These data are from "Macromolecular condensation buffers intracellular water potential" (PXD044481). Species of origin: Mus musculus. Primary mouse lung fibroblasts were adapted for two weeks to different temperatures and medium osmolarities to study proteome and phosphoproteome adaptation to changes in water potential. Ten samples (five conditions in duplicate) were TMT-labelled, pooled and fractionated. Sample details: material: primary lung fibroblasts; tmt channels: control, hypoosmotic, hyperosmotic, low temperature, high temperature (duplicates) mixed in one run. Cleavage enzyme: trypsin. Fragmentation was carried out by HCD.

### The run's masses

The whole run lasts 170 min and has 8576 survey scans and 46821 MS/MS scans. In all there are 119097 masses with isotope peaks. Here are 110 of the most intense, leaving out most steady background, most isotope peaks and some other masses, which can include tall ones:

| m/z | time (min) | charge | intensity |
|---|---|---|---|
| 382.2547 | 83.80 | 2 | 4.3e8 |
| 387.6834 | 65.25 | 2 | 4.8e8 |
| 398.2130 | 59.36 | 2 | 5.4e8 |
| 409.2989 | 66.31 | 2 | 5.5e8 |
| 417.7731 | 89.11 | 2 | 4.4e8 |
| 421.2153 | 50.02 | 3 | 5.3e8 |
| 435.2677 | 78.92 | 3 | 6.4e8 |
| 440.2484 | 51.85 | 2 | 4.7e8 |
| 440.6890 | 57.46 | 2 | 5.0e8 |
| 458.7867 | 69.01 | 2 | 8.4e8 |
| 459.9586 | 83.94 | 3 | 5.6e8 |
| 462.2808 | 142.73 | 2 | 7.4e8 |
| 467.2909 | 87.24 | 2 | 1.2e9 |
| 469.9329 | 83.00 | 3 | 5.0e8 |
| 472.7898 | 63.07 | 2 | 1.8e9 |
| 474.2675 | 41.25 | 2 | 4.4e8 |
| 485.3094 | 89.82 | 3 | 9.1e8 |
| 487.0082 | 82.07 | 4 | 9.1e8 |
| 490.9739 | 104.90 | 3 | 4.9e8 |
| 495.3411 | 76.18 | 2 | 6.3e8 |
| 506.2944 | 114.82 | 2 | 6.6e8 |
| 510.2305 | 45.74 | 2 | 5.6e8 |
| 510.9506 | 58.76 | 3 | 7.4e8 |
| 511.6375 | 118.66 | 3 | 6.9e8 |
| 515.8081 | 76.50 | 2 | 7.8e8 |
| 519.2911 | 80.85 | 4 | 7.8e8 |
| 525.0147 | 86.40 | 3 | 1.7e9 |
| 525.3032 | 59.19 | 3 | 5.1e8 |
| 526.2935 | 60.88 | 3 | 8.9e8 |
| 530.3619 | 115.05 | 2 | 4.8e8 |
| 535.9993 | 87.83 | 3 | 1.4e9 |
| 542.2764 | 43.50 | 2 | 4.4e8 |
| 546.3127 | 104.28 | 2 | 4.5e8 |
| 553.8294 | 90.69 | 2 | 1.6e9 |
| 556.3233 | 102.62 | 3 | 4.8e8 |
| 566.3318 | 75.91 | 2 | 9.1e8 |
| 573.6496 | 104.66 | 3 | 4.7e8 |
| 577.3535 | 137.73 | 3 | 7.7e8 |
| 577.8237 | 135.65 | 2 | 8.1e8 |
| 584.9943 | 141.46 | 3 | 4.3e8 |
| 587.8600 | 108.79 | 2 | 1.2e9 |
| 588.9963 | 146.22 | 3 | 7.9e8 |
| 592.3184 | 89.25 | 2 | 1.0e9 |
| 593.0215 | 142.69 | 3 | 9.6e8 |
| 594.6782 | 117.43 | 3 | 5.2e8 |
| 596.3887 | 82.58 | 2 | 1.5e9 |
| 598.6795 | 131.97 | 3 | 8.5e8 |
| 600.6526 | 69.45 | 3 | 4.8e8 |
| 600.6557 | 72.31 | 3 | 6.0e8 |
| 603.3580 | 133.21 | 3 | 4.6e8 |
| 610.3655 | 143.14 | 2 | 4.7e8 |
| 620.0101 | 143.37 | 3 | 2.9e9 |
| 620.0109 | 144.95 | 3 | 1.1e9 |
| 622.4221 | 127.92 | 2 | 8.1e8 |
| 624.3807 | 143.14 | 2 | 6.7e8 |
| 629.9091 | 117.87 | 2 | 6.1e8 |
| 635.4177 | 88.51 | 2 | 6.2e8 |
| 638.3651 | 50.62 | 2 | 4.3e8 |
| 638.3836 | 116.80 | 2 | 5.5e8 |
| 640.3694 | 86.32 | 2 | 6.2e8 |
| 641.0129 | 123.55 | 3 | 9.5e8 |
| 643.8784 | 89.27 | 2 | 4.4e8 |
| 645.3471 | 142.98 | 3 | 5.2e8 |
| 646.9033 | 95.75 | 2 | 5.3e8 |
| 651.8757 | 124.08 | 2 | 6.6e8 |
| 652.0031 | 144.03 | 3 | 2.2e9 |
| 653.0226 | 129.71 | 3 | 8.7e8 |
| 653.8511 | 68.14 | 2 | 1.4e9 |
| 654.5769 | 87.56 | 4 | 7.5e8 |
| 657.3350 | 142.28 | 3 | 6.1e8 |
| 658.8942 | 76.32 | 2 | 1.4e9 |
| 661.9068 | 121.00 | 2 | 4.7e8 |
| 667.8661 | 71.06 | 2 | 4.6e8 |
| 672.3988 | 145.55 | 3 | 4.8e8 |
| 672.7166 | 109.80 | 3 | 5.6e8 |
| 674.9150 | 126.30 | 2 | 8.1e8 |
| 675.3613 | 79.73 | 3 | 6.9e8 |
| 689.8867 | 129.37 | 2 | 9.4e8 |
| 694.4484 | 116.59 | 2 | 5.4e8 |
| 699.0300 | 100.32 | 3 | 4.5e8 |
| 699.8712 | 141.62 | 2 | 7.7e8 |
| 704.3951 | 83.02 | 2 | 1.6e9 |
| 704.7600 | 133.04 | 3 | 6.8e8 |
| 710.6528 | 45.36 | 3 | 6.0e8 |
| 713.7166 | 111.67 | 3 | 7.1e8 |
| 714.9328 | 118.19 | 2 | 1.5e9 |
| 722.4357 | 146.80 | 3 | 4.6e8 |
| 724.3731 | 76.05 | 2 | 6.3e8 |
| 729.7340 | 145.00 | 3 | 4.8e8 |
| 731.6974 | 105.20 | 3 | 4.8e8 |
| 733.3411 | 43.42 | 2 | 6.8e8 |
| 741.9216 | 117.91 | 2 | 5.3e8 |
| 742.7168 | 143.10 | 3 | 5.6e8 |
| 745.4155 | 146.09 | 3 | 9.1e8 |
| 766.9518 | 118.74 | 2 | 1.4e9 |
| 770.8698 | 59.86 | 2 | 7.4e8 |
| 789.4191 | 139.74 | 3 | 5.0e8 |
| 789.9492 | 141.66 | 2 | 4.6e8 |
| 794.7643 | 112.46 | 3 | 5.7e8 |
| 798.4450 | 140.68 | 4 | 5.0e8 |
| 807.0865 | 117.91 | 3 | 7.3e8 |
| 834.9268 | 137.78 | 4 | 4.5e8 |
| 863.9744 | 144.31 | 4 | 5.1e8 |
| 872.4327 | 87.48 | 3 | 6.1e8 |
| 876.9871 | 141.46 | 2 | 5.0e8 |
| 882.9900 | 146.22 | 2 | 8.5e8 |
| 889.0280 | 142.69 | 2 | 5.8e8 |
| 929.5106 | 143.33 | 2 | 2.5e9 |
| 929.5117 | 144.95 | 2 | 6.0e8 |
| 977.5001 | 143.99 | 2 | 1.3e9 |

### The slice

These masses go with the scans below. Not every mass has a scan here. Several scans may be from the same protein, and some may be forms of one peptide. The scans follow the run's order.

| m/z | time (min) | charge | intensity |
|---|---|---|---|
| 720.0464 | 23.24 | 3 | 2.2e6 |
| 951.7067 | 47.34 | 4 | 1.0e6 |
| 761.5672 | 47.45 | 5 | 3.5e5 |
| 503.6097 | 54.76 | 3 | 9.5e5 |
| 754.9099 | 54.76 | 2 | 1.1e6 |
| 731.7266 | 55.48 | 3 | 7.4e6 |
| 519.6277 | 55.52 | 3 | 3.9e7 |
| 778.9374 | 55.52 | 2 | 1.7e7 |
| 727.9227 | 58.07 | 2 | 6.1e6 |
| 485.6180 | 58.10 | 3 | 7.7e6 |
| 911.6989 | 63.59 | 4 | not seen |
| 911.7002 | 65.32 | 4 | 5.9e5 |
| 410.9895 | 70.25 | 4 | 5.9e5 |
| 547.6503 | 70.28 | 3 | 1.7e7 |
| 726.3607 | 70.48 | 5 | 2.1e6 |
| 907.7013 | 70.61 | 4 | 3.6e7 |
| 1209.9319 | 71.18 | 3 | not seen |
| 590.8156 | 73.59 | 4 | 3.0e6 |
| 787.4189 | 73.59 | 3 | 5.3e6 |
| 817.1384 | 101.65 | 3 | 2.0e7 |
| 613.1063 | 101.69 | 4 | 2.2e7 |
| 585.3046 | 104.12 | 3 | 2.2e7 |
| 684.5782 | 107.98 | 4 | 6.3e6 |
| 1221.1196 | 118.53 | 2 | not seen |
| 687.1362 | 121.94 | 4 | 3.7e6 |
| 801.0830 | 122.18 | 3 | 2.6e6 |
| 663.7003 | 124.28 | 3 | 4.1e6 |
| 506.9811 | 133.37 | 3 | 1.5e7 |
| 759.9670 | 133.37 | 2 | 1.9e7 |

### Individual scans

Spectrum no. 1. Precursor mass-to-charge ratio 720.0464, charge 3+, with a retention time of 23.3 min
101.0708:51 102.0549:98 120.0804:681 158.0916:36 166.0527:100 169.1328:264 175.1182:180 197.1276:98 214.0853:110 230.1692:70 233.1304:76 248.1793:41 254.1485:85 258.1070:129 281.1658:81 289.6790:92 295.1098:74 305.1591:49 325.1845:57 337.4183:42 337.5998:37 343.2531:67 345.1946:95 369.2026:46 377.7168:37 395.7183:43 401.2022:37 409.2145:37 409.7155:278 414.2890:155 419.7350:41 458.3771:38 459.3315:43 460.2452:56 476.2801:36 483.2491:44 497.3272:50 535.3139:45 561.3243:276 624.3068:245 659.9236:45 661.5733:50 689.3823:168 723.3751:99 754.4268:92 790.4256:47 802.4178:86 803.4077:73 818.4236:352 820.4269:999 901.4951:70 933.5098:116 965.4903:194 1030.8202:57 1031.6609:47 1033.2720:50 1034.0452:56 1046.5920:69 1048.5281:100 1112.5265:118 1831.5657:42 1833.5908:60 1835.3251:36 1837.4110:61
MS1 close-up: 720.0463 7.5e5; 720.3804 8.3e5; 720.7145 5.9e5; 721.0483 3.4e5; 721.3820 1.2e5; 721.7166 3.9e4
Matches: {"[+229.1629]-LAM[+15.9949]QEFM[+15.9949]ILPVGASSFR": "99%"}
From: Alpha-enolase (Eno1, P17182)
Fragment matches: 175.1182 is y1, 409.2145 is y3, 624.3068 is y6, 723.3751 is y7, 820.4269 is y8, 933.5098 is y9, 1046.5920 is y10, 343.2531 is b1, 414.2890 is b2, 561.3243 is b3, 689.3823 is b4, 818.4236 is b5, 965.4903 is b6, 1112.5265 is b7, 158.0916 is y1-NH3, 305.1591 is y2-NH3, 802.4178 is y8-H2O, 803.4077 is y8-NH3, 497.3272 is b3-CH4SO, 754.4268 is b5-CH4SO, 901.4951 is b6-CH4SO, 1048.5281 is b7-CH4SO, 790.4256 is a5, 169.1328 is internal PV-CO, 197.1276 is internal PV, 254.1485 is internal PVG, 258.1070 is internal QE, 295.1098 is internal FM[+15.9949], 325.1845 is internal PVGA, 101.0708 is imm(Q), 102.0549 is imm(E), 120.0804 is imm(F), 230.1692 is intact tag

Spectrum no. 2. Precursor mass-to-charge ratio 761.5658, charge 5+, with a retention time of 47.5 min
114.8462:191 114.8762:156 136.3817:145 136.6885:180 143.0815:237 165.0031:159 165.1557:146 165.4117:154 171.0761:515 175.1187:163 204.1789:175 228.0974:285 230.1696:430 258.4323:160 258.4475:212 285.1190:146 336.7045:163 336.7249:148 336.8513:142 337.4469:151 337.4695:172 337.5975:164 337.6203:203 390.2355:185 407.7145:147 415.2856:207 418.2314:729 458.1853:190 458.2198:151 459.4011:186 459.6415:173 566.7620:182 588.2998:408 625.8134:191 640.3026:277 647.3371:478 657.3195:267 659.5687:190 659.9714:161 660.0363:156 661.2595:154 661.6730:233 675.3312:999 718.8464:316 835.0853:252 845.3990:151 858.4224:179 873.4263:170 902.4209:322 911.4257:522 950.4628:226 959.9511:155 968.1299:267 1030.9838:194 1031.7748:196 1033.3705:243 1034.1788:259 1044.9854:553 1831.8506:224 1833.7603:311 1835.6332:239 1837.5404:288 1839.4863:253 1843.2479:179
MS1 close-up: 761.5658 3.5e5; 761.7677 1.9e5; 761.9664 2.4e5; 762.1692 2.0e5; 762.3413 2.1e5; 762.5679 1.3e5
Matches: {"[+229.1629]-GMP[+15.9949]GSP[+15.9949]GGP[+15.9949]GNDGK[+229.1629]P[+15.9949]GPP[+15.9949]GSQGESGRP[+15.9949]GP[+15.9949]PGPSGPR": "40%", "another sequence or form": "60%"}
From: Collagen alpha-1(III) chain (Col3a1, P08121), if the peptide is right
Fragment matches: 175.1187 is y1, 950.4628 is y10, 625.8134 is y13^2, 718.8464 is y15^2, 911.4257 is y19^2, 959.9511 is y20^2, 640.3026 is y20^3, 1044.9854 is y22^2, 835.0853 is y24^3, 873.4263 is y25^3, 968.1299 is y28^3, 418.2314 is b2, 588.2998 is b4, 675.3312 is b5, 845.3990 is b7, 902.4209 is b8, 858.4224 is b14^2, 657.3195 is b5-H2O, 390.2355 is a2, 647.3371 is a5, 143.0815 is internal P[+15.9949]G-CO, 171.0761 is internal P[+15.9949]G, 228.0974 is internal P[+15.9949]GG, 285.1190 is internal P[+15.9949]GN, 415.2856 is internal GK[+229.1629], 230.1696 is intact tag

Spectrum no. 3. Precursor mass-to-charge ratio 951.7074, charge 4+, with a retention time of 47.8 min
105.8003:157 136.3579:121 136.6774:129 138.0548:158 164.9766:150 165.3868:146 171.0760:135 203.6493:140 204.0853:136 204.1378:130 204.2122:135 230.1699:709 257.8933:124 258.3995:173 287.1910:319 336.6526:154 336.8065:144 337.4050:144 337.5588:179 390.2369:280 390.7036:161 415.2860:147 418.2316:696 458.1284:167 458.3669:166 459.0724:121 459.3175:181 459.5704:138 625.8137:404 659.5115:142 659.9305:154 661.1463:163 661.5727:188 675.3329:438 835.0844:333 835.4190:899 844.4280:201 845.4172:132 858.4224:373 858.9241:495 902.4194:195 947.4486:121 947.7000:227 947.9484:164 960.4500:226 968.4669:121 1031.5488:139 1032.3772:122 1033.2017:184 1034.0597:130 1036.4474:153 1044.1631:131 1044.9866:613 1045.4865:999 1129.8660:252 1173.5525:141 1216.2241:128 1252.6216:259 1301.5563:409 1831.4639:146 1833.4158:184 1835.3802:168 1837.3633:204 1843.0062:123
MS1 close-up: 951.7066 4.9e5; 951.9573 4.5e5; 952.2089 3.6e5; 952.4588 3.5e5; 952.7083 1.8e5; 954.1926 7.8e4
Matches: {"[+229.1629]-GMP[+15.9949]GSP[+15.9949]GGP[+15.9949]GNDGK[+229.1629]P[+15.9949]GP[+15.9949]PGSQGESGRP[+15.9949]GP[+15.9949]PGPSGPR": "35%", "another sequence or form": "65%"}
From: Collagen alpha-1(III) chain (Col3a1, P08121), if the peptide is right
Fragment matches: 390.7036 is y8^2, 625.8137 is y13^2, 1044.9866 is y22^2, 835.0844 is y24^3, 287.1910 is b1, 418.2316 is b2, 675.3329 is b5, 902.4194 is b8, 1301.5563 is b12, 858.4224 is b14^2, 390.2369 is a2, 947.4486 is precursor-NH3^4, 230.1699 is intact tag, 835.4190 is y24^3 M+1, 858.9241 is b14^2 M+1, 947.7000 is precursor-NH3^4 M+1, 947.9484 is precursor-NH3^4 M+2, 1045.4865 is y22^2 M+1

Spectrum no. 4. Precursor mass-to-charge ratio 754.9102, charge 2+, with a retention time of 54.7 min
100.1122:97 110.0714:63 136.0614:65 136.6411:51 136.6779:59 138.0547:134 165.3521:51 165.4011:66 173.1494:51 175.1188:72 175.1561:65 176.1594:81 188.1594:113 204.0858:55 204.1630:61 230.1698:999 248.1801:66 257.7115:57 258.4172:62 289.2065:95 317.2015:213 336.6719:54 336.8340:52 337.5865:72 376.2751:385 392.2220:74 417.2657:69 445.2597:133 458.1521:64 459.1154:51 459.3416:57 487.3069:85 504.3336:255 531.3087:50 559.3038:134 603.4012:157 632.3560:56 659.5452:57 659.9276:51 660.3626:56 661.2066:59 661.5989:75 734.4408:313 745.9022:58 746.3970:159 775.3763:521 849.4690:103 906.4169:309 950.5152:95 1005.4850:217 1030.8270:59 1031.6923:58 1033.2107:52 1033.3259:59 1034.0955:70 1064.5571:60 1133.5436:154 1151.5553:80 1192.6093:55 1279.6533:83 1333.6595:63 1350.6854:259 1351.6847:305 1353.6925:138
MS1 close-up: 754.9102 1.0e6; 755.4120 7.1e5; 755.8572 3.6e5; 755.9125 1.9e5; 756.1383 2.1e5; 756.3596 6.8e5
Matches: {"[+229.1629]-SQNTDMVQK[+229.1629]": "99%"}
From: Clathrin interactor 1 (Clint1, Q99KN9)
Fragment matches: 376.2751 is y1, 504.3336 is y2, 603.4012 is y3, 734.4408 is y4, 849.4690 is y5, 950.5152 is y6, 1064.5571 is y7, 1192.6093 is y8, 317.2015 is b1, 445.2597 is b2, 559.3038 is b3, 775.3763 is b5, 906.4169 is b6, 1005.4850 is b7, 1133.5436 is b8, 487.3069 is y2-NH3, 289.2065 is a1, 417.2657 is a2, 531.3087 is a3, 745.9022 is precursor-H2O^2, 746.3970 is precursor-NH3^2, 230.1698 is intact tag

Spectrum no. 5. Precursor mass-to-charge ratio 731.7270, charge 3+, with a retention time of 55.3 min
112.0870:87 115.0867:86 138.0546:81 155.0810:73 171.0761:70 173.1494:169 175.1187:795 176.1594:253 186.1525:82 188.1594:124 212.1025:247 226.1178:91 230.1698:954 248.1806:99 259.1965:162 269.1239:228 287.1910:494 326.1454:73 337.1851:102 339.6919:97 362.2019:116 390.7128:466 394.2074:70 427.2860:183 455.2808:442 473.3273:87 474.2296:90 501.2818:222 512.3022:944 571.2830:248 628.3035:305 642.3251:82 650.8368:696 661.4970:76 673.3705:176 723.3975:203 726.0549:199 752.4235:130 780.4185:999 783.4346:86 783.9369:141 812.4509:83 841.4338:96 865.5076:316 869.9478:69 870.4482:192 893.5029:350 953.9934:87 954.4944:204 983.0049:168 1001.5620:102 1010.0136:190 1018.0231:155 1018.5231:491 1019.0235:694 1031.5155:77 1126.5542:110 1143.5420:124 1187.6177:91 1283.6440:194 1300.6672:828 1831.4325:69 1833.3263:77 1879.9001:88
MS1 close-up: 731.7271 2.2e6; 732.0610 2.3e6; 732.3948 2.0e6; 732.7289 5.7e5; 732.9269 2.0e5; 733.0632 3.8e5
Matches: {"[+229.1629]-GPAGPNGIP[+15.9949]GEK[+229.1629]GP[+15.9949]P[+15.9949]GER": "75%", "another sequence or form": "25%"}
From: Collagen alpha-1(III) chain (Col3a1, P08121), if the peptide is right
Fragment matches: 175.1187 is y1, 474.2296 is y4, 1001.5620 is y7, 501.2818 is y7^2, 1187.6177 is y9, 1300.6672 is y10, 650.8368 is y10^2, 841.4338 is y14^2, 869.9478 is y15^2, 953.9934 is y17^2, 287.1910 is b1, 455.2808 is b3, 512.3022 is b4, 723.3975 is b6, 780.4185 is b7, 893.5029 is b8, 1283.6440 is y10-NH3, 642.3251 is y10-NH3^2, 259.1965 is a1, 427.2860 is a3, 752.4235 is a7, 865.5076 is a8, 726.0549 is precursor-NH3^3, 155.0810 is internal GP, 171.0761 is internal P[+15.9949]G, 212.1025 is internal PN, 226.1178 is internal PAG, 269.1239 is internal GPN, 326.1454 is internal GPNG, 112.0870 is imm(R-NH3), 230.1698 is intact tag

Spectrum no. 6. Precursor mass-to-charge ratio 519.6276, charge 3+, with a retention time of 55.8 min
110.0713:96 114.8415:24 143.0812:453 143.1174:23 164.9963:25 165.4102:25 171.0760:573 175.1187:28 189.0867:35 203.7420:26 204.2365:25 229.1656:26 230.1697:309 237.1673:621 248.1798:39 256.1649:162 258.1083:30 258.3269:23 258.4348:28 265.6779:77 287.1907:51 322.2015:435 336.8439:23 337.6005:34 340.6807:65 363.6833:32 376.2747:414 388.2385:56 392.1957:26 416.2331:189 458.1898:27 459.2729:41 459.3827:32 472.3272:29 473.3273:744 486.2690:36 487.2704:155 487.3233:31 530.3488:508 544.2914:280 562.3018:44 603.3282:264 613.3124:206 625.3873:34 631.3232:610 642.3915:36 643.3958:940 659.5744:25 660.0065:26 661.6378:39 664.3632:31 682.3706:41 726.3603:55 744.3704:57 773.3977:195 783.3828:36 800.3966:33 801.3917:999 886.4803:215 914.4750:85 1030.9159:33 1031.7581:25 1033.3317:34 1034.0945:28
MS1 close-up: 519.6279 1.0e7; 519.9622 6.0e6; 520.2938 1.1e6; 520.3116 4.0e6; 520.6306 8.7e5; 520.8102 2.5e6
Matches: {"[+229.1629]-GEAGSP[+15.9949]GIP[+15.9949]GPK[+229.1629]": "90%"}
From: Collagen alpha-1(III) chain (Col3a1, P08121)
Fragment matches: 376.2747 is y1, 473.3273 is y2, 237.1673 is y2^2, 530.3488 is y3, 265.6779 is y3^2, 643.3958 is y4, 322.2015 is y4^2, 287.1907 is b1, 416.2331 is b2, 487.2704 is b3, 544.2914 is b4, 631.3232 is b5, 744.3704 is b6, 801.3917 is b7, 914.4750 is b8, 625.3873 is y4-H2O, 613.3124 is b5-H2O, 726.3603 is b6-H2O, 783.3828 is b7-H2O, 388.2385 is a2, 459.2729 is a3, 603.3282 is a5, 773.3977 is a7, 886.4803 is a8, 143.0812 is internal P[+15.9949]G-CO, 171.0760 is internal P[+15.9949]G, 258.1083 is internal EAG, 230.1697 is intact tag

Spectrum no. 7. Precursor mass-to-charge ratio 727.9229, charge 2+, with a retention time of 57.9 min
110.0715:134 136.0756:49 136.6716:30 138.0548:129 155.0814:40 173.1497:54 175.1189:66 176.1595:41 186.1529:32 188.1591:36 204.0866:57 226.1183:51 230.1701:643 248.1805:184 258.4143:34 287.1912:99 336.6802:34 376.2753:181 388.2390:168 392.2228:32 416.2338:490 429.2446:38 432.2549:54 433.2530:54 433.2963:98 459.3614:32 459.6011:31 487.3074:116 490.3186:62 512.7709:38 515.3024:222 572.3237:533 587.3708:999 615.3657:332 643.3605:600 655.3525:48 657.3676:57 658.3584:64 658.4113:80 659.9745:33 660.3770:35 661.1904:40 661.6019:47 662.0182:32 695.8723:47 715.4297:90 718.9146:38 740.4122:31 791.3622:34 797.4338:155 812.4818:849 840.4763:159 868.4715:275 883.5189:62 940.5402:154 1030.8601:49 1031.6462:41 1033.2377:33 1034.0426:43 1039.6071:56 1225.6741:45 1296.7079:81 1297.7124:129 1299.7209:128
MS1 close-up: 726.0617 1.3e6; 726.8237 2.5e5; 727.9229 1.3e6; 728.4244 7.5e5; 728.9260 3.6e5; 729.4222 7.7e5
Matches: {"[+229.1629]-GEVGAPGAPGGK[+229.1629]": "99%"}
From: Collagen alpha-1(III) chain (Col3a1, P08121)
Fragment matches: 376.2753 is y1, 433.2963 is y2, 490.3186 is y3, 587.3708 is y4, 658.4113 is y5, 715.4297 is y6, 812.4818 is y7, 883.5189 is y8, 940.5402 is y9, 1039.6071 is y10, 287.1912 is b1, 416.2338 is b2, 515.3024 is b3, 572.3237 is b4, 643.3605 is b5, 740.4122 is b6, 797.4338 is b7, 868.4715 is b8, 388.2390 is a2, 487.3074 is a3, 615.3657 is a5, 840.4763 is a8, 718.9146 is precursor-H2O^2, 155.0814 is internal PG, 226.1183 is internal GAP, 230.1701 is intact tag

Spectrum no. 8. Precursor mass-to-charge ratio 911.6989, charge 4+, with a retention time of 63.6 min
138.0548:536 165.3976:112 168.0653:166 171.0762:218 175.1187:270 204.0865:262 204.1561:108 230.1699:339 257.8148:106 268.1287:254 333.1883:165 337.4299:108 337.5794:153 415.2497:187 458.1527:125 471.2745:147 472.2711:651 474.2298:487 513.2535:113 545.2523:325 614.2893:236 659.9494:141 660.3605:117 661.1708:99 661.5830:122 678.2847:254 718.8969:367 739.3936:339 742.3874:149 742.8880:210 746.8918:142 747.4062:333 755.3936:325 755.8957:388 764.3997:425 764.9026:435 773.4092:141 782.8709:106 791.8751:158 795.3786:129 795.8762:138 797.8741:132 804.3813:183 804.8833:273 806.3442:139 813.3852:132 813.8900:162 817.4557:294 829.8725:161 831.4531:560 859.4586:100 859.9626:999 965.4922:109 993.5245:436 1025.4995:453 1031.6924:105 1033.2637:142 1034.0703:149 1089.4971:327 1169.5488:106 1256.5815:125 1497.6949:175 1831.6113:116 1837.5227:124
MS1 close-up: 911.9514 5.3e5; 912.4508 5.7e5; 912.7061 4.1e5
Matches: {"[+229.1629]-GGAGPP[+15.9949]GPEGGK[+229.1629]GPAGPP[+15.9949]GPP[+15.9949]GASGSP[+15.9949]GLQGM[+15.9949]P[+15.9949]GER": "35%", "another sequence or form": "65%"}
From: Collagen alpha-1(III) chain (Col3a1, P08121), if the peptide is right
Fragment matches: 175.1187 is y1, 474.2298 is y4, 678.2847 is y6, 806.3442 is y7, 1089.4971 is y10, 545.2523 is y10^2, 829.8725 is y17^2, 415.2497 is b3, 472.2711 is b4, 739.3936 is b7, 965.4922 is b9, 718.8969 is b12^2, 747.4062 is b13^2, 831.4531 is b15^2, 859.9626 is b16^2, 993.5245 is b19^2, 614.2893 is y6-CH4SO, 1025.4995 is y10-CH4SO, 513.2535 is y10-CH4SO^2, 1169.5488 is y12-CH4SO, 1256.5815 is y13-CH4SO, 1497.6949 is y16-CH4SO, 797.8741 is y17-CH4SO^2, 268.1287 is internal GPP[+15.9949], 230.1699 is intact tag

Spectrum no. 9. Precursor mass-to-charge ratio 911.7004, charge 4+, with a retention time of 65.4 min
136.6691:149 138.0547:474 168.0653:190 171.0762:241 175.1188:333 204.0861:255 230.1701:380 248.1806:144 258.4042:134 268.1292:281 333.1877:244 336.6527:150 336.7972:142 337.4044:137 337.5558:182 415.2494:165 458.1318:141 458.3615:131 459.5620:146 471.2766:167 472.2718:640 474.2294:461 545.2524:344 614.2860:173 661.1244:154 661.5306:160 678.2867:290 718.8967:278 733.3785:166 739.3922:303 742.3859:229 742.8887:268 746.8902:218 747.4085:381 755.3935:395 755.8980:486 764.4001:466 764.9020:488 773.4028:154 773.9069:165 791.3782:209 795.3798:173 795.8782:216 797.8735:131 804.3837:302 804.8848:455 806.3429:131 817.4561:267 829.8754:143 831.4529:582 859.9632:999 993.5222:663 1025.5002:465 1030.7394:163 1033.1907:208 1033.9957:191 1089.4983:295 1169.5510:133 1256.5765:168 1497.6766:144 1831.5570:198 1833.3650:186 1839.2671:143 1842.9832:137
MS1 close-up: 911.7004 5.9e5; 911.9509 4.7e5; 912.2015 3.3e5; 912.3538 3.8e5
Matches: {"[+229.1629]-GGAGPP[+15.9949]GPEGGK[+229.1629]GPAGPP[+15.9949]GPP[+15.9949]GASGSP[+15.9949]GLQGM[+15.9949]P[+15.9949]GER": "35%", "another sequence or form": "65%"}
From: Collagen alpha-1(III) chain (Col3a1, P08121), if the peptide is right
Fragment matches: 175.1188 is y1, 474.2294 is y4, 678.2867 is y6, 806.3429 is y7, 1089.4983 is y10, 545.2524 is y10^2, 829.8754 is y17^2, 415.2494 is b3, 472.2718 is b4, 739.3922 is b7, 718.8967 is b12^2, 747.4085 is b13^2, 831.4529 is b15^2, 859.9632 is b16^2, 993.5222 is b19^2, 614.2860 is y6-CH4SO, 1025.5002 is y10-CH4SO, 1169.5510 is y12-CH4SO, 1256.5765 is y13-CH4SO, 797.8735 is y17-CH4SO^2, 268.1292 is internal GPP[+15.9949], 230.1701 is intact tag

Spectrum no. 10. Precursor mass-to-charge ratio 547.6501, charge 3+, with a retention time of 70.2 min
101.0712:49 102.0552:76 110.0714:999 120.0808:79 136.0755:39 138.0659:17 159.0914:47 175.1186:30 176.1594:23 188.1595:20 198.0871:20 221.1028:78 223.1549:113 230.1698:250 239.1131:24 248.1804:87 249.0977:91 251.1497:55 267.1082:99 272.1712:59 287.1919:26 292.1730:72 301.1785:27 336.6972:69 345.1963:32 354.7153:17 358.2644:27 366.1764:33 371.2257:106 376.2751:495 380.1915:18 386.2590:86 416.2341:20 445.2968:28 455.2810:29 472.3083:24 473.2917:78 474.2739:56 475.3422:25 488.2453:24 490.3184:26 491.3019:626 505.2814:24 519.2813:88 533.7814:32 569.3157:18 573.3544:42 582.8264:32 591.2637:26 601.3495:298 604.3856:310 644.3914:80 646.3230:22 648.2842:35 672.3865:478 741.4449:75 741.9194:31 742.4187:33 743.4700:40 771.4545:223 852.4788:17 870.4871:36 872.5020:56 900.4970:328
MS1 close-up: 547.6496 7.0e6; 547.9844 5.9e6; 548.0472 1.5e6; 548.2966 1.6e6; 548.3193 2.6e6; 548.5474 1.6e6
Matches: {"[+229.1629]-GVSQAVEHIN[+0.9840]K[+229.1629]": "99%"}
From: Alpha-enolase (Eno1, P17182)
Fragment matches: 376.2751 is y1, 491.3019 is y2, 604.3856 is y3, 741.4449 is y4, 371.2257 is y4^2, 870.4871 is y5, 287.1919 is b1, 386.2590 is b2, 473.2917 is b3, 601.3495 is b4, 672.3865 is b5, 771.4545 is b6, 900.4970 is b7, 519.2813 is b8^2, 474.2739 is y2-NH3, 852.4788 is y5-H2O, 455.2810 is b3-H2O, 358.2644 is a2, 445.2968 is a3, 573.3544 is a4, 644.3914 is a5, 872.5020 is a7, 223.1549 is internal HI-CO, 239.1131 is internal EH-CO, 249.0977 is internal EH-H2O, 251.1497 is internal HI, 267.1082 is internal EH, 366.1764 is internal VEH, 380.1915 is internal EHI, 101.0712 is imm(Q), 102.0552 is imm(E), 110.0714 is imm(H), 230.1698 is intact tag

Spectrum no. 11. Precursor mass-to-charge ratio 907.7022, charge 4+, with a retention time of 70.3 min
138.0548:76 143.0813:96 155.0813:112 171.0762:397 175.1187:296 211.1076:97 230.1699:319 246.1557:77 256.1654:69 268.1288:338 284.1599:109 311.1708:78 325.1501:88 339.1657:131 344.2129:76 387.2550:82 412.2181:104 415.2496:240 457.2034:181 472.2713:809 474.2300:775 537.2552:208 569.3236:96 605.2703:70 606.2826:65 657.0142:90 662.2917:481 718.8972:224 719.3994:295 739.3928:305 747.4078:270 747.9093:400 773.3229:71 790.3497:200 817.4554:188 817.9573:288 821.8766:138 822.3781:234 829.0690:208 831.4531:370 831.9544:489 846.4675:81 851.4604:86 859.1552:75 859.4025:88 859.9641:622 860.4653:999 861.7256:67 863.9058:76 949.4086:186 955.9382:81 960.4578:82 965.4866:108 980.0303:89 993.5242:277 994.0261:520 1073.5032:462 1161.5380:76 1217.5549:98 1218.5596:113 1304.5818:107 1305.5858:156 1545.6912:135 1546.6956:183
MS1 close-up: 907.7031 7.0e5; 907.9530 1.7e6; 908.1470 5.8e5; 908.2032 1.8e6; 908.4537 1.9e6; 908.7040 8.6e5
Matches: {"[+229.1629]-GGAGPP[+15.9949]GPEGGK[+229.1629]GPAGPP[+15.9949]GPP[+15.9949]GASGSP[+15.9949]GLQGMP[+15.9949]GER": "70%", "another sequence or form": "30%"}
From: Collagen alpha-1(III) chain (Col3a1, P08121), if the peptide is right
Fragment matches: 175.1187 is y1, 474.2300 is y4, 605.2703 is y5, 662.2917 is y6, 790.3497 is y7, 960.4578 is y9, 1073.5032 is y10, 537.2552 is y10^2, 1217.5549 is y12, 1304.5818 is y13, 1545.6912 is y16, 821.8766 is y17^2, 344.2129 is b2, 415.2496 is b3, 472.2713 is b4, 569.3236 is b5, 739.3928 is b7, 965.4866 is b9, 718.8972 is b12^2, 747.4078 is b13^2, 831.4531 is b15^2, 859.9641 is b16^2, 993.5242 is b19^2, 457.2034 is y4-NH3, 773.3229 is y7-NH3, 387.2550 is a3, 143.0813 is internal P[+15.9949]G-CO, 155.0813 is internal GP, 171.0762 is internal P[+15.9949]G, 211.1076 is internal PP[+15.9949], 268.1288 is internal GPP[+15.9949], 284.1599 is internal P[+15.9949]GL, 325.1501 is internal GPP[+15.9949]G, 339.1657 is internal AGPP[+15.9949], 412.2181 is internal P[+15.9949]GLQ, 230.1699 is intact tag, 719.3994 is b12^2 M+1, 747.9093 is b13^2 M+1, 822.3781 is y17^2 M+1, 831.9544 is b15^2 M+1, 860.4653 is b16^2 M+1, 994.0261 is b19^2 M+1, 1218.5596 is y12 M+1, 1305.5858 is y13 M+1, 1546.6956 is y16 M+1

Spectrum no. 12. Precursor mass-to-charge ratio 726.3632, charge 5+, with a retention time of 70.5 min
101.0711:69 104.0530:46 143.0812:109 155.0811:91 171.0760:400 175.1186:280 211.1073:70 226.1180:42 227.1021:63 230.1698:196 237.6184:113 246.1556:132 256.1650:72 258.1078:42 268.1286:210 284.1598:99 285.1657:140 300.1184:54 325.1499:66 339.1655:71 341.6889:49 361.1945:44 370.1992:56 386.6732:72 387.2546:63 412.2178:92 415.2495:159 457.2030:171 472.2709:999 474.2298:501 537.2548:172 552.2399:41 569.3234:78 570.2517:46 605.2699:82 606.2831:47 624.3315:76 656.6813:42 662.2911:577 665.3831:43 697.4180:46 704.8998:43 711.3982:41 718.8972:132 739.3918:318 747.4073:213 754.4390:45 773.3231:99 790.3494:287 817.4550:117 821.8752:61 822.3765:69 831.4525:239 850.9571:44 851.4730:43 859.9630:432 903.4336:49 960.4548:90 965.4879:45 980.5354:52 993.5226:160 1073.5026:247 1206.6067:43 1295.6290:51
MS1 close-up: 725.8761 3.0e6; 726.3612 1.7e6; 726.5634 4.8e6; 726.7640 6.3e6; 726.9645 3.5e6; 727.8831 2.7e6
Matches: {"[+229.1629]-GGAGPP[+15.9949]GPEGGK[+229.1629]GPAGPP[+15.9949]GPP[+15.9949]GASGSP[+15.9949]GLQGMP[+15.9949]GER": "65%", "another sequence or form": "35%"}
From: Collagen alpha-1(III) chain (Col3a1, P08121), if the peptide is right
Fragment matches: 175.1186 is y1, 474.2298 is y4, 237.6184 is y4^2, 605.2699 is y5, 662.2911 is y6, 790.3494 is y7, 903.4336 is y8, 960.4548 is y9, 1073.5026 is y10, 537.2548 is y10^2, 821.8752 is y17^2, 415.2495 is b3, 472.2709 is b4, 569.3234 is b5, 739.3918 is b7, 965.4879 is b9, 718.8972 is b12^2, 747.4073 is b13^2, 831.4525 is b15^2, 859.9630 is b16^2, 993.5226 is b19^2, 457.2030 is y4-NH3, 773.3231 is y7-NH3, 386.6732 is y7-H2O^2, 850.9571 is b16-H2O^2, 387.2546 is a3, 711.3982 is a7, 143.0812 is internal P[+15.9949]G-CO, 155.0811 is internal GP, 171.0760 is internal P[+15.9949]G, 211.1073 is internal PP[+15.9949], 226.1180 is internal AGP, 227.1021 is internal PE, 258.1078 is internal GSP[+15.9949], 268.1286 is internal GPP[+15.9949], 284.1598 is internal P[+15.9949]GL, 300.1184 is internal P[+15.9949]GE, 325.1499 is internal GPP[+15.9949]G, 339.1655 is internal AGPP[+15.9949], 412.2178 is internal P[+15.9949]GLQ, 101.0711 is imm(Q), 104.0530 is imm(M), 230.1698 is intact tag, 822.3765 is y17^2 M+1

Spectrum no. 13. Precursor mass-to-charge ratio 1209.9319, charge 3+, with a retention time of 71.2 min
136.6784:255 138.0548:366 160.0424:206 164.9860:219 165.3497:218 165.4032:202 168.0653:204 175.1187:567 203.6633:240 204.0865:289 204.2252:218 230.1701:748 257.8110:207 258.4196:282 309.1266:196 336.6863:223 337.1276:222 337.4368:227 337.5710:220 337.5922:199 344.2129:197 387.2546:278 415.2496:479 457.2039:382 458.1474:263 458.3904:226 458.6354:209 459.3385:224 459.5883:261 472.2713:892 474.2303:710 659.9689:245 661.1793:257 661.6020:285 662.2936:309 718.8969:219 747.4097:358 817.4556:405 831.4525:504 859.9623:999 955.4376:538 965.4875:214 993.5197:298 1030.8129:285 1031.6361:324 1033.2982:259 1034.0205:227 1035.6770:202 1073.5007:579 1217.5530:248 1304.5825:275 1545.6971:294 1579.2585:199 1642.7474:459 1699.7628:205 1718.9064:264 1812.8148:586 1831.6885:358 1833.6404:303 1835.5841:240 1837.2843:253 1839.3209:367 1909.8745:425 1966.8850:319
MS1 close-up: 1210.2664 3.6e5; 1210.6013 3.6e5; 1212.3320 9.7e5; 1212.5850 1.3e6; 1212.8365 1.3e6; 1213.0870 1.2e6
Matches: {"[+229.1629]-GGAGPP[+15.9949]GPEGGK[+229.1629]GPAGPP[+15.9949]GPP[+15.9949]GASGSP[+15.9949]GLQGMP[+15.9949]GER": "60%", "another sequence or form": "40%"}
From: Collagen alpha-1(III) chain (Col3a1, P08121), if the peptide is right
Fragment matches: 175.1187 is y1, 474.2303 is y4, 662.2936 is y6, 1073.5007 is y10, 1217.5530 is y12, 1304.5825 is y13, 1545.6971 is y16, 1642.7474 is y17, 1699.7628 is y18, 1812.8148 is y19, 1909.8745 is y20, 955.4376 is y20^2, 1966.8850 is y21, 344.2129 is b2, 415.2496 is b3, 472.2713 is b4, 965.4875 is b9, 718.8969 is b12^2, 747.4097 is b13^2, 831.4525 is b15^2, 1718.9064 is b16, 859.9623 is b16^2, 993.5197 is b19^2, 457.2039 is y4-NH3, 387.2546 is a3, 230.1701 is intact tag

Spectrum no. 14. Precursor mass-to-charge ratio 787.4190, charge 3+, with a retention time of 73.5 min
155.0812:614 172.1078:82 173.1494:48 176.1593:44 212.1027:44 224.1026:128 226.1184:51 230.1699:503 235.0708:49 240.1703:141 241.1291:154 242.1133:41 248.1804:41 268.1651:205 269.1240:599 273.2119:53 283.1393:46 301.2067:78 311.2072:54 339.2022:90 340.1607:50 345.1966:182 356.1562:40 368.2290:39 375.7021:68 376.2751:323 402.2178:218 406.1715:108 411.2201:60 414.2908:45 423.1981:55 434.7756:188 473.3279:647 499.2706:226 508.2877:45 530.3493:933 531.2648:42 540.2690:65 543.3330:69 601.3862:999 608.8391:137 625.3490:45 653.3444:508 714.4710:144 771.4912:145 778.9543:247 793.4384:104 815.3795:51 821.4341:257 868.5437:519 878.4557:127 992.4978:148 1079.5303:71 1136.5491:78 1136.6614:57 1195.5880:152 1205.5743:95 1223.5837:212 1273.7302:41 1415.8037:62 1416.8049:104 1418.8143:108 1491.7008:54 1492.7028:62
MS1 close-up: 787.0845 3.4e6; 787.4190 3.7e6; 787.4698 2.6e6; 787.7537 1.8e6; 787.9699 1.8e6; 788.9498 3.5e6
Matches: {"[+229.1629]-DGPPGPAGNSGSPGNPGIAGPK[+229.1629] with an M+1 precursor": "99%"}
From: Collagen alpha-1(III) chain (Col3a1, P08121)
Fragment matches: 376.2751 is y1, 473.3279 is y2, 530.3493 is y3, 601.3862 is y4, 714.4710 is y5, 771.4912 is y6, 868.5437 is y7, 434.7756 is y7^2, 1136.6614 is y10, 345.1966 is b1, 402.2178 is b2, 499.2706 is b3, 653.3444 is b5, 821.4341 is b7, 878.4557 is b8, 992.4978 is b9, 1079.5303 is b10, 1136.5491 is b11, 1223.5837 is b12, 1491.7008 is b15, 1205.5743 is b12-H2O, 625.3490 is a5, 793.4384 is a7, 1195.5880 is a12, 155.0812 is internal GP, 212.1027 is internal NP, 224.1026 is internal GSP-H2O, 226.1184 is internal GPA, 242.1133 is internal GSP, 268.1651 is internal PGI, 269.1240 is internal PGN, 283.1393 is internal GPAG, 339.2022 is internal PGIA, 340.1607 is internal PAGN, 356.1562 is internal SPGN, 423.1981 is internal PGNPG, 230.1699 is intact tag, 1492.7028 is b15 M+1

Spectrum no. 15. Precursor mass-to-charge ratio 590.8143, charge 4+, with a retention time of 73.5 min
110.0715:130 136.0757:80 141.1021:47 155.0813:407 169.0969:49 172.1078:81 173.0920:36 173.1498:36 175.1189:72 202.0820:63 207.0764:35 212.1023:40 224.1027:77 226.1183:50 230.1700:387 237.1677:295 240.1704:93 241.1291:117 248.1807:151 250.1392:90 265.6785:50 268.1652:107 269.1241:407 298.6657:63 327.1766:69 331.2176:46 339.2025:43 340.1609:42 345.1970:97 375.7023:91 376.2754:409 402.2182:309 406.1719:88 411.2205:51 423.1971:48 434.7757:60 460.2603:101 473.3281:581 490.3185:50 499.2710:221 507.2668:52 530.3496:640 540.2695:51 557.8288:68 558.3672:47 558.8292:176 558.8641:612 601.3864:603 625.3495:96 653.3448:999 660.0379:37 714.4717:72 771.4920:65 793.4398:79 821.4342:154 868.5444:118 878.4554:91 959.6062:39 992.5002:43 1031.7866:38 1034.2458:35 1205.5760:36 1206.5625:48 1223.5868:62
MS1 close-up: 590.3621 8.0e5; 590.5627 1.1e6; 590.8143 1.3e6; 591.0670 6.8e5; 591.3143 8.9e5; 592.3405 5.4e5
Matches: {"[+229.1629]-DGPPGPAGNSGSPGNPGIAGPK[+229.1629] with an M+1 precursor": "95%"}
From: Collagen alpha-1(III) chain (Col3a1, P08121)
Fragment matches: 376.2754 is y1, 473.3281 is y2, 237.1677 is y2^2, 530.3496 is y3, 265.6785 is y3^2, 601.3864 is y4, 714.4717 is y5, 771.4920 is y6, 868.5444 is y7, 434.7757 is y7^2, 345.1970 is b1, 402.2182 is b2, 499.2710 is b3, 653.3448 is b5, 821.4342 is b7, 878.4554 is b8, 992.5002 is b9, 1223.5868 is b12, 1205.5760 is b12-H2O, 1206.5625 is b12-NH3, 625.3495 is a5, 793.4398 is a7, 141.1021 is internal PA-CO, 155.0813 is internal GP, 169.0969 is internal PA, 202.0820 is internal NS, 212.1023 is internal NP, 226.1183 is internal GPA, 268.1652 is internal PGI, 269.1241 is internal PGN, 339.2025 is internal PGIA, 340.1609 is internal PAGN, 423.1971 is internal PGNPG, 230.1700 is intact tag

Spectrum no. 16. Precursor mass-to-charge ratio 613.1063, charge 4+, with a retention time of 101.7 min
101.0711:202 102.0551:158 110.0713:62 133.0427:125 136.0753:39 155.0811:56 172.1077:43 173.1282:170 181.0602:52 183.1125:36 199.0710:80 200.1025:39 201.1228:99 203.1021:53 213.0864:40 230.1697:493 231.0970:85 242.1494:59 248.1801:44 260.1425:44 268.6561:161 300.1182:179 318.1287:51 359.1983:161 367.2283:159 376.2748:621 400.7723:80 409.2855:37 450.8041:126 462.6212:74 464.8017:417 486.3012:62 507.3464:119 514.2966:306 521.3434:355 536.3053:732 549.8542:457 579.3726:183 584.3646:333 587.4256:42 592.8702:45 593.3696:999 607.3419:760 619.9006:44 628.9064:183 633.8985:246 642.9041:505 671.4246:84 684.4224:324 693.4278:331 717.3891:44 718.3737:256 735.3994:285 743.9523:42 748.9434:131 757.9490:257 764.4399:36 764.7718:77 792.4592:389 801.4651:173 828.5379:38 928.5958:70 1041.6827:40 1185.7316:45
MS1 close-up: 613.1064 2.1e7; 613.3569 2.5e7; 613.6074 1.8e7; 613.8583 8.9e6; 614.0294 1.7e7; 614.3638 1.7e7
Matches: {"[+229.1629]-K[+229.1629]VNQIGSVTESLQAC[+57.0215]K[+229.1629]": "75%", "[+229.1629]-K[+229.1629]VNQIGSVTESIQAC[+57.0215]K[+229.1629]": "20%"}
From: Alpha-enolase (Eno1, P17182) (or a close relative)
Fragment matches for the leading candidate: 376.2748 is y1, 536.3053 is y2, 268.6561 is y2^2, 607.3419 is y3, 735.3994 is y4, 587.4256 is b1, 400.7723 is b3^2, 928.5958 is b4, 464.8017 is b4^2, 1041.6827 is b5, 521.3434 is b5^2, 549.8542 is b6^2, 1185.7316 is b7, 593.3696 is b7^2, 642.9041 is b8^2, 693.4278 is b9^2, 757.9490 is b10^2, 801.4651 is b11^2, 260.1425 is y2-NH3^2, 717.3891 is y4-H2O, 718.3737 is y4-NH3, 584.3646 is b7-H2O^2, 633.8985 is b8-H2O^2, 684.4224 is b9-H2O^2, 748.9434 is b10-H2O^2, 792.4592 is b11-H2O^2, 172.1077 is internal QA-CO, 173.1282 is internal VT-CO, 183.1125 is internal VT-H2O, 200.1025 is internal QA, 201.1228 is internal VT, 203.1021 is internal TE-CO, 213.0864 is internal TE-H2O, 231.0970 is internal TE, 242.1494 is internal QI, 300.1182 is internal TES-H2O, 318.1287 is internal TES, 101.0711 is imm(Q), 102.0551 is imm(E), 133.0427 is imm(C(cam)), 230.1697 is intact tag

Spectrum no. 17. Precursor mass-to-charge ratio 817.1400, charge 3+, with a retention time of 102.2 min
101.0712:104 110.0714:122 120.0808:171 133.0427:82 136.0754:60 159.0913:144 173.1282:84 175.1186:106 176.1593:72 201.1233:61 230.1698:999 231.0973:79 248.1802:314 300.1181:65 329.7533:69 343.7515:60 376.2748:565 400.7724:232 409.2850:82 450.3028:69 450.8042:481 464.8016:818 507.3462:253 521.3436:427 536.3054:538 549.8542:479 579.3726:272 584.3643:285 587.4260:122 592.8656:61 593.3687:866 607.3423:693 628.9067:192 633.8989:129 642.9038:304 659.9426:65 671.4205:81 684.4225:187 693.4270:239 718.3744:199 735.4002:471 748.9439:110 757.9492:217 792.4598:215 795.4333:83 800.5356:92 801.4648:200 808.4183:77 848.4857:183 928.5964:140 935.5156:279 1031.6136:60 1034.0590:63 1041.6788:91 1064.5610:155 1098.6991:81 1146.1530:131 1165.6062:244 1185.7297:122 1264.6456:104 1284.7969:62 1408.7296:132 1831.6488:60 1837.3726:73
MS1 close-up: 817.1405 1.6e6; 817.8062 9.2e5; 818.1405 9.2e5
Matches: {"[+229.1629]-K[+229.1629]VNQIGSVTESLQAC[+57.0215]K[+229.1629]": "75%", "[+229.1629]-K[+229.1629]VNQIGSVTESIQAC[+57.0215]K[+229.1629]": "20%"}
From: Alpha-enolase (Eno1, P17182) (or a close relative)
Fragment matches for the leading candidate: 376.2748 is y1, 536.3054 is y2, 607.3423 is y3, 735.4002 is y4, 848.4857 is y5, 935.5156 is y6, 1064.5610 is y7, 1165.6062 is y8, 1408.7296 is y11, 587.4260 is b1, 343.7515 is b2^2, 800.5356 is b3, 400.7724 is b3^2, 928.5964 is b4, 464.8016 is b4^2, 1041.6788 is b5, 521.3436 is b5^2, 1098.6991 is b6, 549.8542 is b6^2, 1185.7297 is b7, 593.3687 is b7^2, 1284.7969 is b8, 642.9038 is b8^2, 693.4270 is b9^2, 757.9492 is b10^2, 801.4648 is b11^2, 718.3744 is y4-NH3, 584.3643 is b7-H2O^2, 633.8989 is b8-H2O^2, 684.4225 is b9-H2O^2, 748.9439 is b10-H2O^2, 792.4598 is b11-H2O^2, 173.1282 is internal VT-CO, 201.1233 is internal VT, 231.0973 is internal TE, 101.0712 is imm(Q), 133.0427 is imm(C(cam)), 230.1698 is intact tag

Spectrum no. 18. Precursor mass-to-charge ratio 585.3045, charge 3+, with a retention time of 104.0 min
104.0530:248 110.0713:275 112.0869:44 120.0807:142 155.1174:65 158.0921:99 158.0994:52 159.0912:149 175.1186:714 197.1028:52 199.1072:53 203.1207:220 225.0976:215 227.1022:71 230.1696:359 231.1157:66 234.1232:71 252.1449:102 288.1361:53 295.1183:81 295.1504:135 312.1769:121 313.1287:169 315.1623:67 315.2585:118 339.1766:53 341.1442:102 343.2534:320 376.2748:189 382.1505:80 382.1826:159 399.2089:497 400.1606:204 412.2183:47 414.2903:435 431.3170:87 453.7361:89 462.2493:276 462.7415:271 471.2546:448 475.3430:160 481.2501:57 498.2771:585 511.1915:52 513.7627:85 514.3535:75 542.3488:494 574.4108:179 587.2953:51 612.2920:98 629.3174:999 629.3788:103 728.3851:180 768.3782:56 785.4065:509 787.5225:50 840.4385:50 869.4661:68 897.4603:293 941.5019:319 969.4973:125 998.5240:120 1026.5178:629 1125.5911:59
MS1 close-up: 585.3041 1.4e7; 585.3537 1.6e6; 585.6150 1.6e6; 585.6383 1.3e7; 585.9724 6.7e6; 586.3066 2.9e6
Matches: {"[+229.1629]-LAQSN[-17.0265]GWGVMVSHR": "70%", "another sequence or form": "30%"}
From: Alpha-enolase (Eno1, P17182) (or a close relative), if the peptide is right
Fragment matches: 175.1186 is y1, 312.1769 is y2, 399.2089 is y3, 498.2771 is y4, 629.3174 is y5, 315.1623 is y5^2, 728.3851 is y6, 785.4065 is y7, 343.2534 is b1, 414.2903 is b2, 542.3488 is b3, 629.3788 is b4, 969.4973 is b7, 1026.5178 is b8, 1125.5911 is b9, 158.0921 is y1-NH3, 295.1504 is y2-NH3, 382.1826 is y3-NH3, 481.2501 is y4-NH3, 612.2920 is y5-NH3, 768.3782 is y7-NH3, 315.2585 is a1, 514.3535 is a3, 941.5019 is a7, 998.5240 is a8, 197.1028 is internal SH-CO, 203.1207 is internal VM-CO, 225.0976 is internal SH, 231.1157 is internal VM, 288.1361 is internal GVM, 104.0530 is imm(M), 110.0713 is imm(H), 112.0869 is imm(R-NH3), 159.0912 is imm(W), 230.1696 is intact tag

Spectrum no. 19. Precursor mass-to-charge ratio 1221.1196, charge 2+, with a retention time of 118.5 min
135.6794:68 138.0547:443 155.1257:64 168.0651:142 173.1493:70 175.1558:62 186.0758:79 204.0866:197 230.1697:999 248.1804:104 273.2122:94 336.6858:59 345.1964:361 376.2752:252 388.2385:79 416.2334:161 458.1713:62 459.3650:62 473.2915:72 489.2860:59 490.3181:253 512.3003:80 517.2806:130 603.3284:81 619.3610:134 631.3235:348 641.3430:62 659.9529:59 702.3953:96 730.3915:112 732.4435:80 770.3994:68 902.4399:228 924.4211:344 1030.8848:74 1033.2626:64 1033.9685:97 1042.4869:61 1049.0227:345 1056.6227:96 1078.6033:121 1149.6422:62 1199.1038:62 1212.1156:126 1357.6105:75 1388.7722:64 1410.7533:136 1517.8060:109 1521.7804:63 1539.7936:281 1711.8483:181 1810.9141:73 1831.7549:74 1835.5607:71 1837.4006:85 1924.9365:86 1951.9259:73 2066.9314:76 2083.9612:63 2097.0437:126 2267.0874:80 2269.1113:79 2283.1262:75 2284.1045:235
Matches: {"[+229.1629]-DATNVGDEGGFAPNILENK[+229.1629] with a sodium ion in place of a proton (+21.982 Da) (unlocalised)": "90%"}
From: Alpha-enolase (Eno1, P17182)
Fragment matches: 376.2752 is y1, 490.3181 is y2, 641.3430 is y3, 1078.6033 is y7, 1149.6422 is y8, 1410.7533 is y11, 1539.7936 is y12, 770.3994 is y12^2, 1711.8483 is y14, 1810.9141 is y15, 2097.0437 is y18, 1049.0227 is y18^2, 345.1964 is b1, 416.2334 is b2, 517.2806 is b3, 631.3235 is b4, 730.3915 is b5, 902.4399 is b7, 1951.9259 is b17, 473.2915 is y2-NH3, 1521.7804 is y12-H2O, 388.2385 is a2, 489.2860 is a3, 603.3284 is a4, 702.3953 is a5, 1212.1156 is precursor-H2O^2, 230.1697 is intact tag

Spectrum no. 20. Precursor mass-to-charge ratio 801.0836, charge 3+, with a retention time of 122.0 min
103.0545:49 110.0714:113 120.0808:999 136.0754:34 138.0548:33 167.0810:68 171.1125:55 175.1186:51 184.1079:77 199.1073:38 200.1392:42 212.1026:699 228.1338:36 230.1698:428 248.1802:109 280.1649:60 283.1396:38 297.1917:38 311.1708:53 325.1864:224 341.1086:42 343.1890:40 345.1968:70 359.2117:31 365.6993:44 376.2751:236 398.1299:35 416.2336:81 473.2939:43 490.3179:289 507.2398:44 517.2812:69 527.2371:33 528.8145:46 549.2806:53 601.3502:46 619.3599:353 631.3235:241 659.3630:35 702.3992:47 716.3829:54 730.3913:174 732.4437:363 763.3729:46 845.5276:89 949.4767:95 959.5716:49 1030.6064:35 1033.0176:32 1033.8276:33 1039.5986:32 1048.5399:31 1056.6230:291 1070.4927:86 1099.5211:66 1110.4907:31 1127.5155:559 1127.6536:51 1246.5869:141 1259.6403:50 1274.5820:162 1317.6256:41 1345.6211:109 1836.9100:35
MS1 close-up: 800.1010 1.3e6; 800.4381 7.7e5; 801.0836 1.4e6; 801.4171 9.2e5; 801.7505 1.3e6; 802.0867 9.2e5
Compared with scan 19, the neutral mass is about 40.00 Da lighter. The peaks in common include that scan's b1, b2, b3, b4, b5, y1 and y2.
Matches: {"[+229.1629]-DATNVGD[-18.0106]EGGFAPNILENK[+229.1629]": "80%", "[+229.1629]-DATNVGDE[-18.0106]GGFAPNILENK[+229.1629]": "5%"}
From: Alpha-enolase (Eno1, P17182)
Fragment matches for the leading candidate: 376.2751 is y1, 490.3179 is y2, 619.3599 is y3, 732.4437 is y4, 845.5276 is y5, 959.5716 is y6, 1056.6230 is y7, 528.8145 is y7^2, 1127.6536 is y8, 345.1968 is b1, 416.2336 is b2, 517.2812 is b3, 631.3235 is b4, 730.3913 is b5, 1070.4927 is b9, 1127.5155 is b10, 1274.5820 is b11, 1345.6211 is b12, 473.2939 is y2-NH3, 601.3502 is y3-H2O, 1039.5986 is y7-NH3, 1110.4907 is b10-NH3, 702.3992 is a5, 1099.5211 is a10, 1246.5869 is a11, 1317.6256 is a12, 184.1079 is internal PN-CO, 200.1392 is internal NI-CO, 212.1026 is internal PN, 228.1338 is internal NI, 283.1396 is internal APN, 325.1864 is internal PNI, 341.1086 is internal GD[-18.0106]EG, 120.0808 is imm(F), 230.1698 is intact tag

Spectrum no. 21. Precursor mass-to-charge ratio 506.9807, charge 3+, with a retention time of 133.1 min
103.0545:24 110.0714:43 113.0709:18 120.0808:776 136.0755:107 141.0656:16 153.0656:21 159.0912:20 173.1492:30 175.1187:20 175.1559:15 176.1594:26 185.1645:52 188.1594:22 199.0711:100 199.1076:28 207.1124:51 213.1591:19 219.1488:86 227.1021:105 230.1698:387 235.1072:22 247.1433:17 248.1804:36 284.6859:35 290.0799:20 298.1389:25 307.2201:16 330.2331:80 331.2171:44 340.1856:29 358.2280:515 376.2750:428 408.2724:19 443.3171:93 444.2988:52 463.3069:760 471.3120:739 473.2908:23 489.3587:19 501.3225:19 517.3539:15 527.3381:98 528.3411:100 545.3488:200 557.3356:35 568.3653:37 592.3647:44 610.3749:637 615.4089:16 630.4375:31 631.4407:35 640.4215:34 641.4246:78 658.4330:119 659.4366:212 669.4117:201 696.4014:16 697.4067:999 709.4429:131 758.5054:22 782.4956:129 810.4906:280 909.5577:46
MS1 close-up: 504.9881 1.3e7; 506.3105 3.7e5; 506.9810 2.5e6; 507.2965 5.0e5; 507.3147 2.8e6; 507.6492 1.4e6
Matches: {"[+229.1629]-QLPEIVFSK[+229.1629]": "99%"}
From: Protein GPR107 (Gpr107, Q8BUV8)
Fragment matches: 376.2750 is y1, 463.3069 is y2, 610.3749 is y3, 709.4429 is y4, 358.2280 is b1, 471.3120 is b2, 568.3653 is b3, 697.4067 is b4, 810.4906 is b5, 909.5577 is b6, 592.3647 is y3-H2O, 330.2331 is a1, 443.3171 is a2, 669.4117 is a4, 782.4956 is a5, 185.1645 is internal IV-CO, 199.1076 is internal PE-CO, 207.1124 is internal FS-CO, 213.1591 is internal IV, 219.1488 is internal VF-CO, 227.1021 is internal PE, 235.1072 is internal FS, 247.1433 is internal VF, 340.1856 is internal LPE, 120.0808 is imm(F), 230.1698 is intact tag

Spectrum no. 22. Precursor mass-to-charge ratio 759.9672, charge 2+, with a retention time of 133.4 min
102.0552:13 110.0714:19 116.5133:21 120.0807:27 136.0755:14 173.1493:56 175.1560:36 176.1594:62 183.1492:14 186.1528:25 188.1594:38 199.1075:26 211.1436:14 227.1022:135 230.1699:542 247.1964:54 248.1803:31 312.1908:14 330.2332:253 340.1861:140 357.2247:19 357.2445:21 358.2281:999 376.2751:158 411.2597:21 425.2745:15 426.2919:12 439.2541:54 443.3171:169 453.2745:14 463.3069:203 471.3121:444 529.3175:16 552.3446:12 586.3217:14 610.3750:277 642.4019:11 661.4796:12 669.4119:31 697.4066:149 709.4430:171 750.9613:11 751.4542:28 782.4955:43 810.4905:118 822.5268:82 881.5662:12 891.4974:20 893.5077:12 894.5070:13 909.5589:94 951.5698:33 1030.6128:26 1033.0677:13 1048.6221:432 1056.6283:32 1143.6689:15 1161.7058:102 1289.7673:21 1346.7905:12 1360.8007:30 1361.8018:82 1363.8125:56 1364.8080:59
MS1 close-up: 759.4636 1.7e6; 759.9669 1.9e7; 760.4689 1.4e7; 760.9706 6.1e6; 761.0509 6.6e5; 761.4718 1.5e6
Same neutral mass as scan 21, in a different charge state and at about the same time. Shared peaks include scan 21's b2, b4, b5, b6, y1, y2, y3 and y4.
Matches: {"[+229.1629]-QLPEIVFSK[+229.1629]": "99%"}
From: Protein GPR107 (Gpr107, Q8BUV8)
Fragment matches: 376.2751 is y1, 463.3069 is y2, 610.3750 is y3, 709.4430 is y4, 822.5268 is y5, 951.5698 is y6, 1048.6221 is y7, 1161.7058 is y8, 358.2281 is b1, 471.3121 is b2, 697.4066 is b4, 810.4905 is b5, 909.5589 is b6, 1056.6283 is b7, 1143.6689 is b8, 1030.6128 is y7-H2O, 330.2332 is a1, 443.3171 is a2, 669.4119 is a4, 782.4955 is a5, 881.5662 is a6, 750.9613 is precursor-H2O^2, 751.4542 is precursor-NH3^2, 183.1492 is internal LP-CO, 199.1075 is internal PE-CO, 211.1436 is internal LP, 227.1022 is internal PE, 340.1861 is internal LPE, 439.2541 is internal PEIV, 586.3217 is internal PEIVF, 102.0552 is imm(E), 120.0807 is imm(F), 230.1699 is intact tag

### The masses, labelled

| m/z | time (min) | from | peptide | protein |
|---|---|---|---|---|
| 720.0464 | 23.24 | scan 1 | [+229.1629]-LAM[+15.9949]QEFM[+15.9949]ILPVGASSFR | Eno1 |
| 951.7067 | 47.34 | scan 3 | [+229.1629]-GMP[+15.9949]GSP[+15.9949]GGP[+15.9949]GNDGK[+229.1629]P[+15.9949]GP[+15.9949]PGSQGESGRP[+15.9949]GP[+15.9949]PGPSGPR (only a guess) | Col3a1, if the peptide is right |
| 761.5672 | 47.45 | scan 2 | [+229.1629]-GMP[+15.9949]GSP[+15.9949]GGP[+15.9949]GNDGK[+229.1629]P[+15.9949]GPP[+15.9949]GSQGESGRP[+15.9949]GP[+15.9949]PGPSGPR (only a guess) | Col3a1, if the peptide is right |
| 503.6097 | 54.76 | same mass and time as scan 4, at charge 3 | [+229.1629]-SQNTDMVQK[+229.1629] | Clint1 |
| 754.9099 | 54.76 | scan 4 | [+229.1629]-SQNTDMVQK[+229.1629] | Clint1 |
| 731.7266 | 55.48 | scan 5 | [+229.1629]-GPAGPNGIP[+15.9949]GEK[+229.1629]GP[+15.9949]P[+15.9949]GER (uncertain) | Col3a1, if the peptide is right |
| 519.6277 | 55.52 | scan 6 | [+229.1629]-GEAGSP[+15.9949]GIP[+15.9949]GPK[+229.1629] | Col3a1 |
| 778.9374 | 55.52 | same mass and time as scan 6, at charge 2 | [+229.1629]-GEAGSP[+15.9949]GIP[+15.9949]GPK[+229.1629] | Col3a1 |
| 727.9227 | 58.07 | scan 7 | [+229.1629]-GEVGAPGAPGGK[+229.1629] | Col3a1 |
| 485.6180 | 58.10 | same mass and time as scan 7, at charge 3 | [+229.1629]-GEVGAPGAPGGK[+229.1629] | Col3a1 |
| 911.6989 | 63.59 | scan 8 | [+229.1629]-GGAGPP[+15.9949]GPEGGK[+229.1629]GPAGPP[+15.9949]GPP[+15.9949]GASGSP[+15.9949]GLQGM[+15.9949]P[+15.9949]GER (only a guess) | Col3a1, if the peptide is right |
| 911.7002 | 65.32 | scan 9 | [+229.1629]-GGAGPP[+15.9949]GPEGGK[+229.1629]GPAGPP[+15.9949]GPP[+15.9949]GASGSP[+15.9949]GLQGM[+15.9949]P[+15.9949]GER (only a guess) | Col3a1, if the peptide is right |
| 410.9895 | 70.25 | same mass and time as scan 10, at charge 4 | [+229.1629]-GVSQAVEHIN[+0.9840]K[+229.1629] | Eno1 |
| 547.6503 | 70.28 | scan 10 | [+229.1629]-GVSQAVEHIN[+0.9840]K[+229.1629] | Eno1 |
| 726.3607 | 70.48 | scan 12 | [+229.1629]-GGAGPP[+15.9949]GPEGGK[+229.1629]GPAGPP[+15.9949]GPP[+15.9949]GASGSP[+15.9949]GLQGMP[+15.9949]GER (uncertain) | Col3a1, if the peptide is right |
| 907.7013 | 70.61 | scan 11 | [+229.1629]-GGAGPP[+15.9949]GPEGGK[+229.1629]GPAGPP[+15.9949]GPP[+15.9949]GASGSP[+15.9949]GLQGMP[+15.9949]GER (uncertain) | Col3a1, if the peptide is right |
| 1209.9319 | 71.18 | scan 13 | [+229.1629]-GGAGPP[+15.9949]GPEGGK[+229.1629]GPAGPP[+15.9949]GPP[+15.9949]GASGSP[+15.9949]GLQGMP[+15.9949]GER (uncertain) | Col3a1, if the peptide is right |
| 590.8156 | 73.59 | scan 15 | [+229.1629]-DGPPGPAGNSGSPGNPGIAGPK[+229.1629] with an M+1 precursor | Col3a1 |
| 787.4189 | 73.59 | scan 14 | [+229.1629]-DGPPGPAGNSGSPGNPGIAGPK[+229.1629] with an M+1 precursor | Col3a1 |
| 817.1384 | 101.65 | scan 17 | [+229.1629]-K[+229.1629]VNQIGSVTESLQAC[+57.0215]K[+229.1629] (I or L uncertain) | Eno1 (or a close relative) |
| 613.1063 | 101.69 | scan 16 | [+229.1629]-K[+229.1629]VNQIGSVTESLQAC[+57.0215]K[+229.1629] (I or L uncertain) | Eno1 (or a close relative) |
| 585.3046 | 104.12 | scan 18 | [+229.1629]-LAQSN[-17.0265]GWGVMVSHR (uncertain) | Eno1 (or a close relative), if the peptide is right |
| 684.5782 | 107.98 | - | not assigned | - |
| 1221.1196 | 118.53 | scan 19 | [+229.1629]-DATNVGDEGGFAPNILENK[+229.1629] with a sodium ion in place of a proton (+21.982 Da) (unlocalised) | Eno1 |
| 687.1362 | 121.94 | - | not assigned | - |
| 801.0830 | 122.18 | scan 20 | [+229.1629]-DATNVGD[-18.0106]EGGFAPNILENK[+229.1629] (site uncertain) | Eno1 |
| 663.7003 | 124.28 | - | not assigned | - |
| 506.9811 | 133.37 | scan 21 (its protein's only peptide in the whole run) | [+229.1629]-QLPEIVFSK[+229.1629] | Gpr107 (rests on one peptide) |
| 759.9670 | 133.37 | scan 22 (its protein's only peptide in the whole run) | [+229.1629]-QLPEIVFSK[+229.1629] | Gpr107 (rests on one peptide) |

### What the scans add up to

- Scans 1, 10, 16, 17, 19 and 20: 4 peptides of Alpha-enolase (Eno1, P17182). These scans cover residues 61-71, 163-179, 203-221 and 343-358 of its 434 residues. 1 of the peptides could also come from a close relative. Scan 18 may belong here too.
- Scans 6, 7, 14 and 15: 3 peptides of Collagen alpha-1(III) chain (Col3a1, P08121). These scans cover residues 449-460, 662-673 and 901-922 of its 1464 residues. Scans 2, 3, 5, 8, 9, 11, 12 and 13 may belong here too.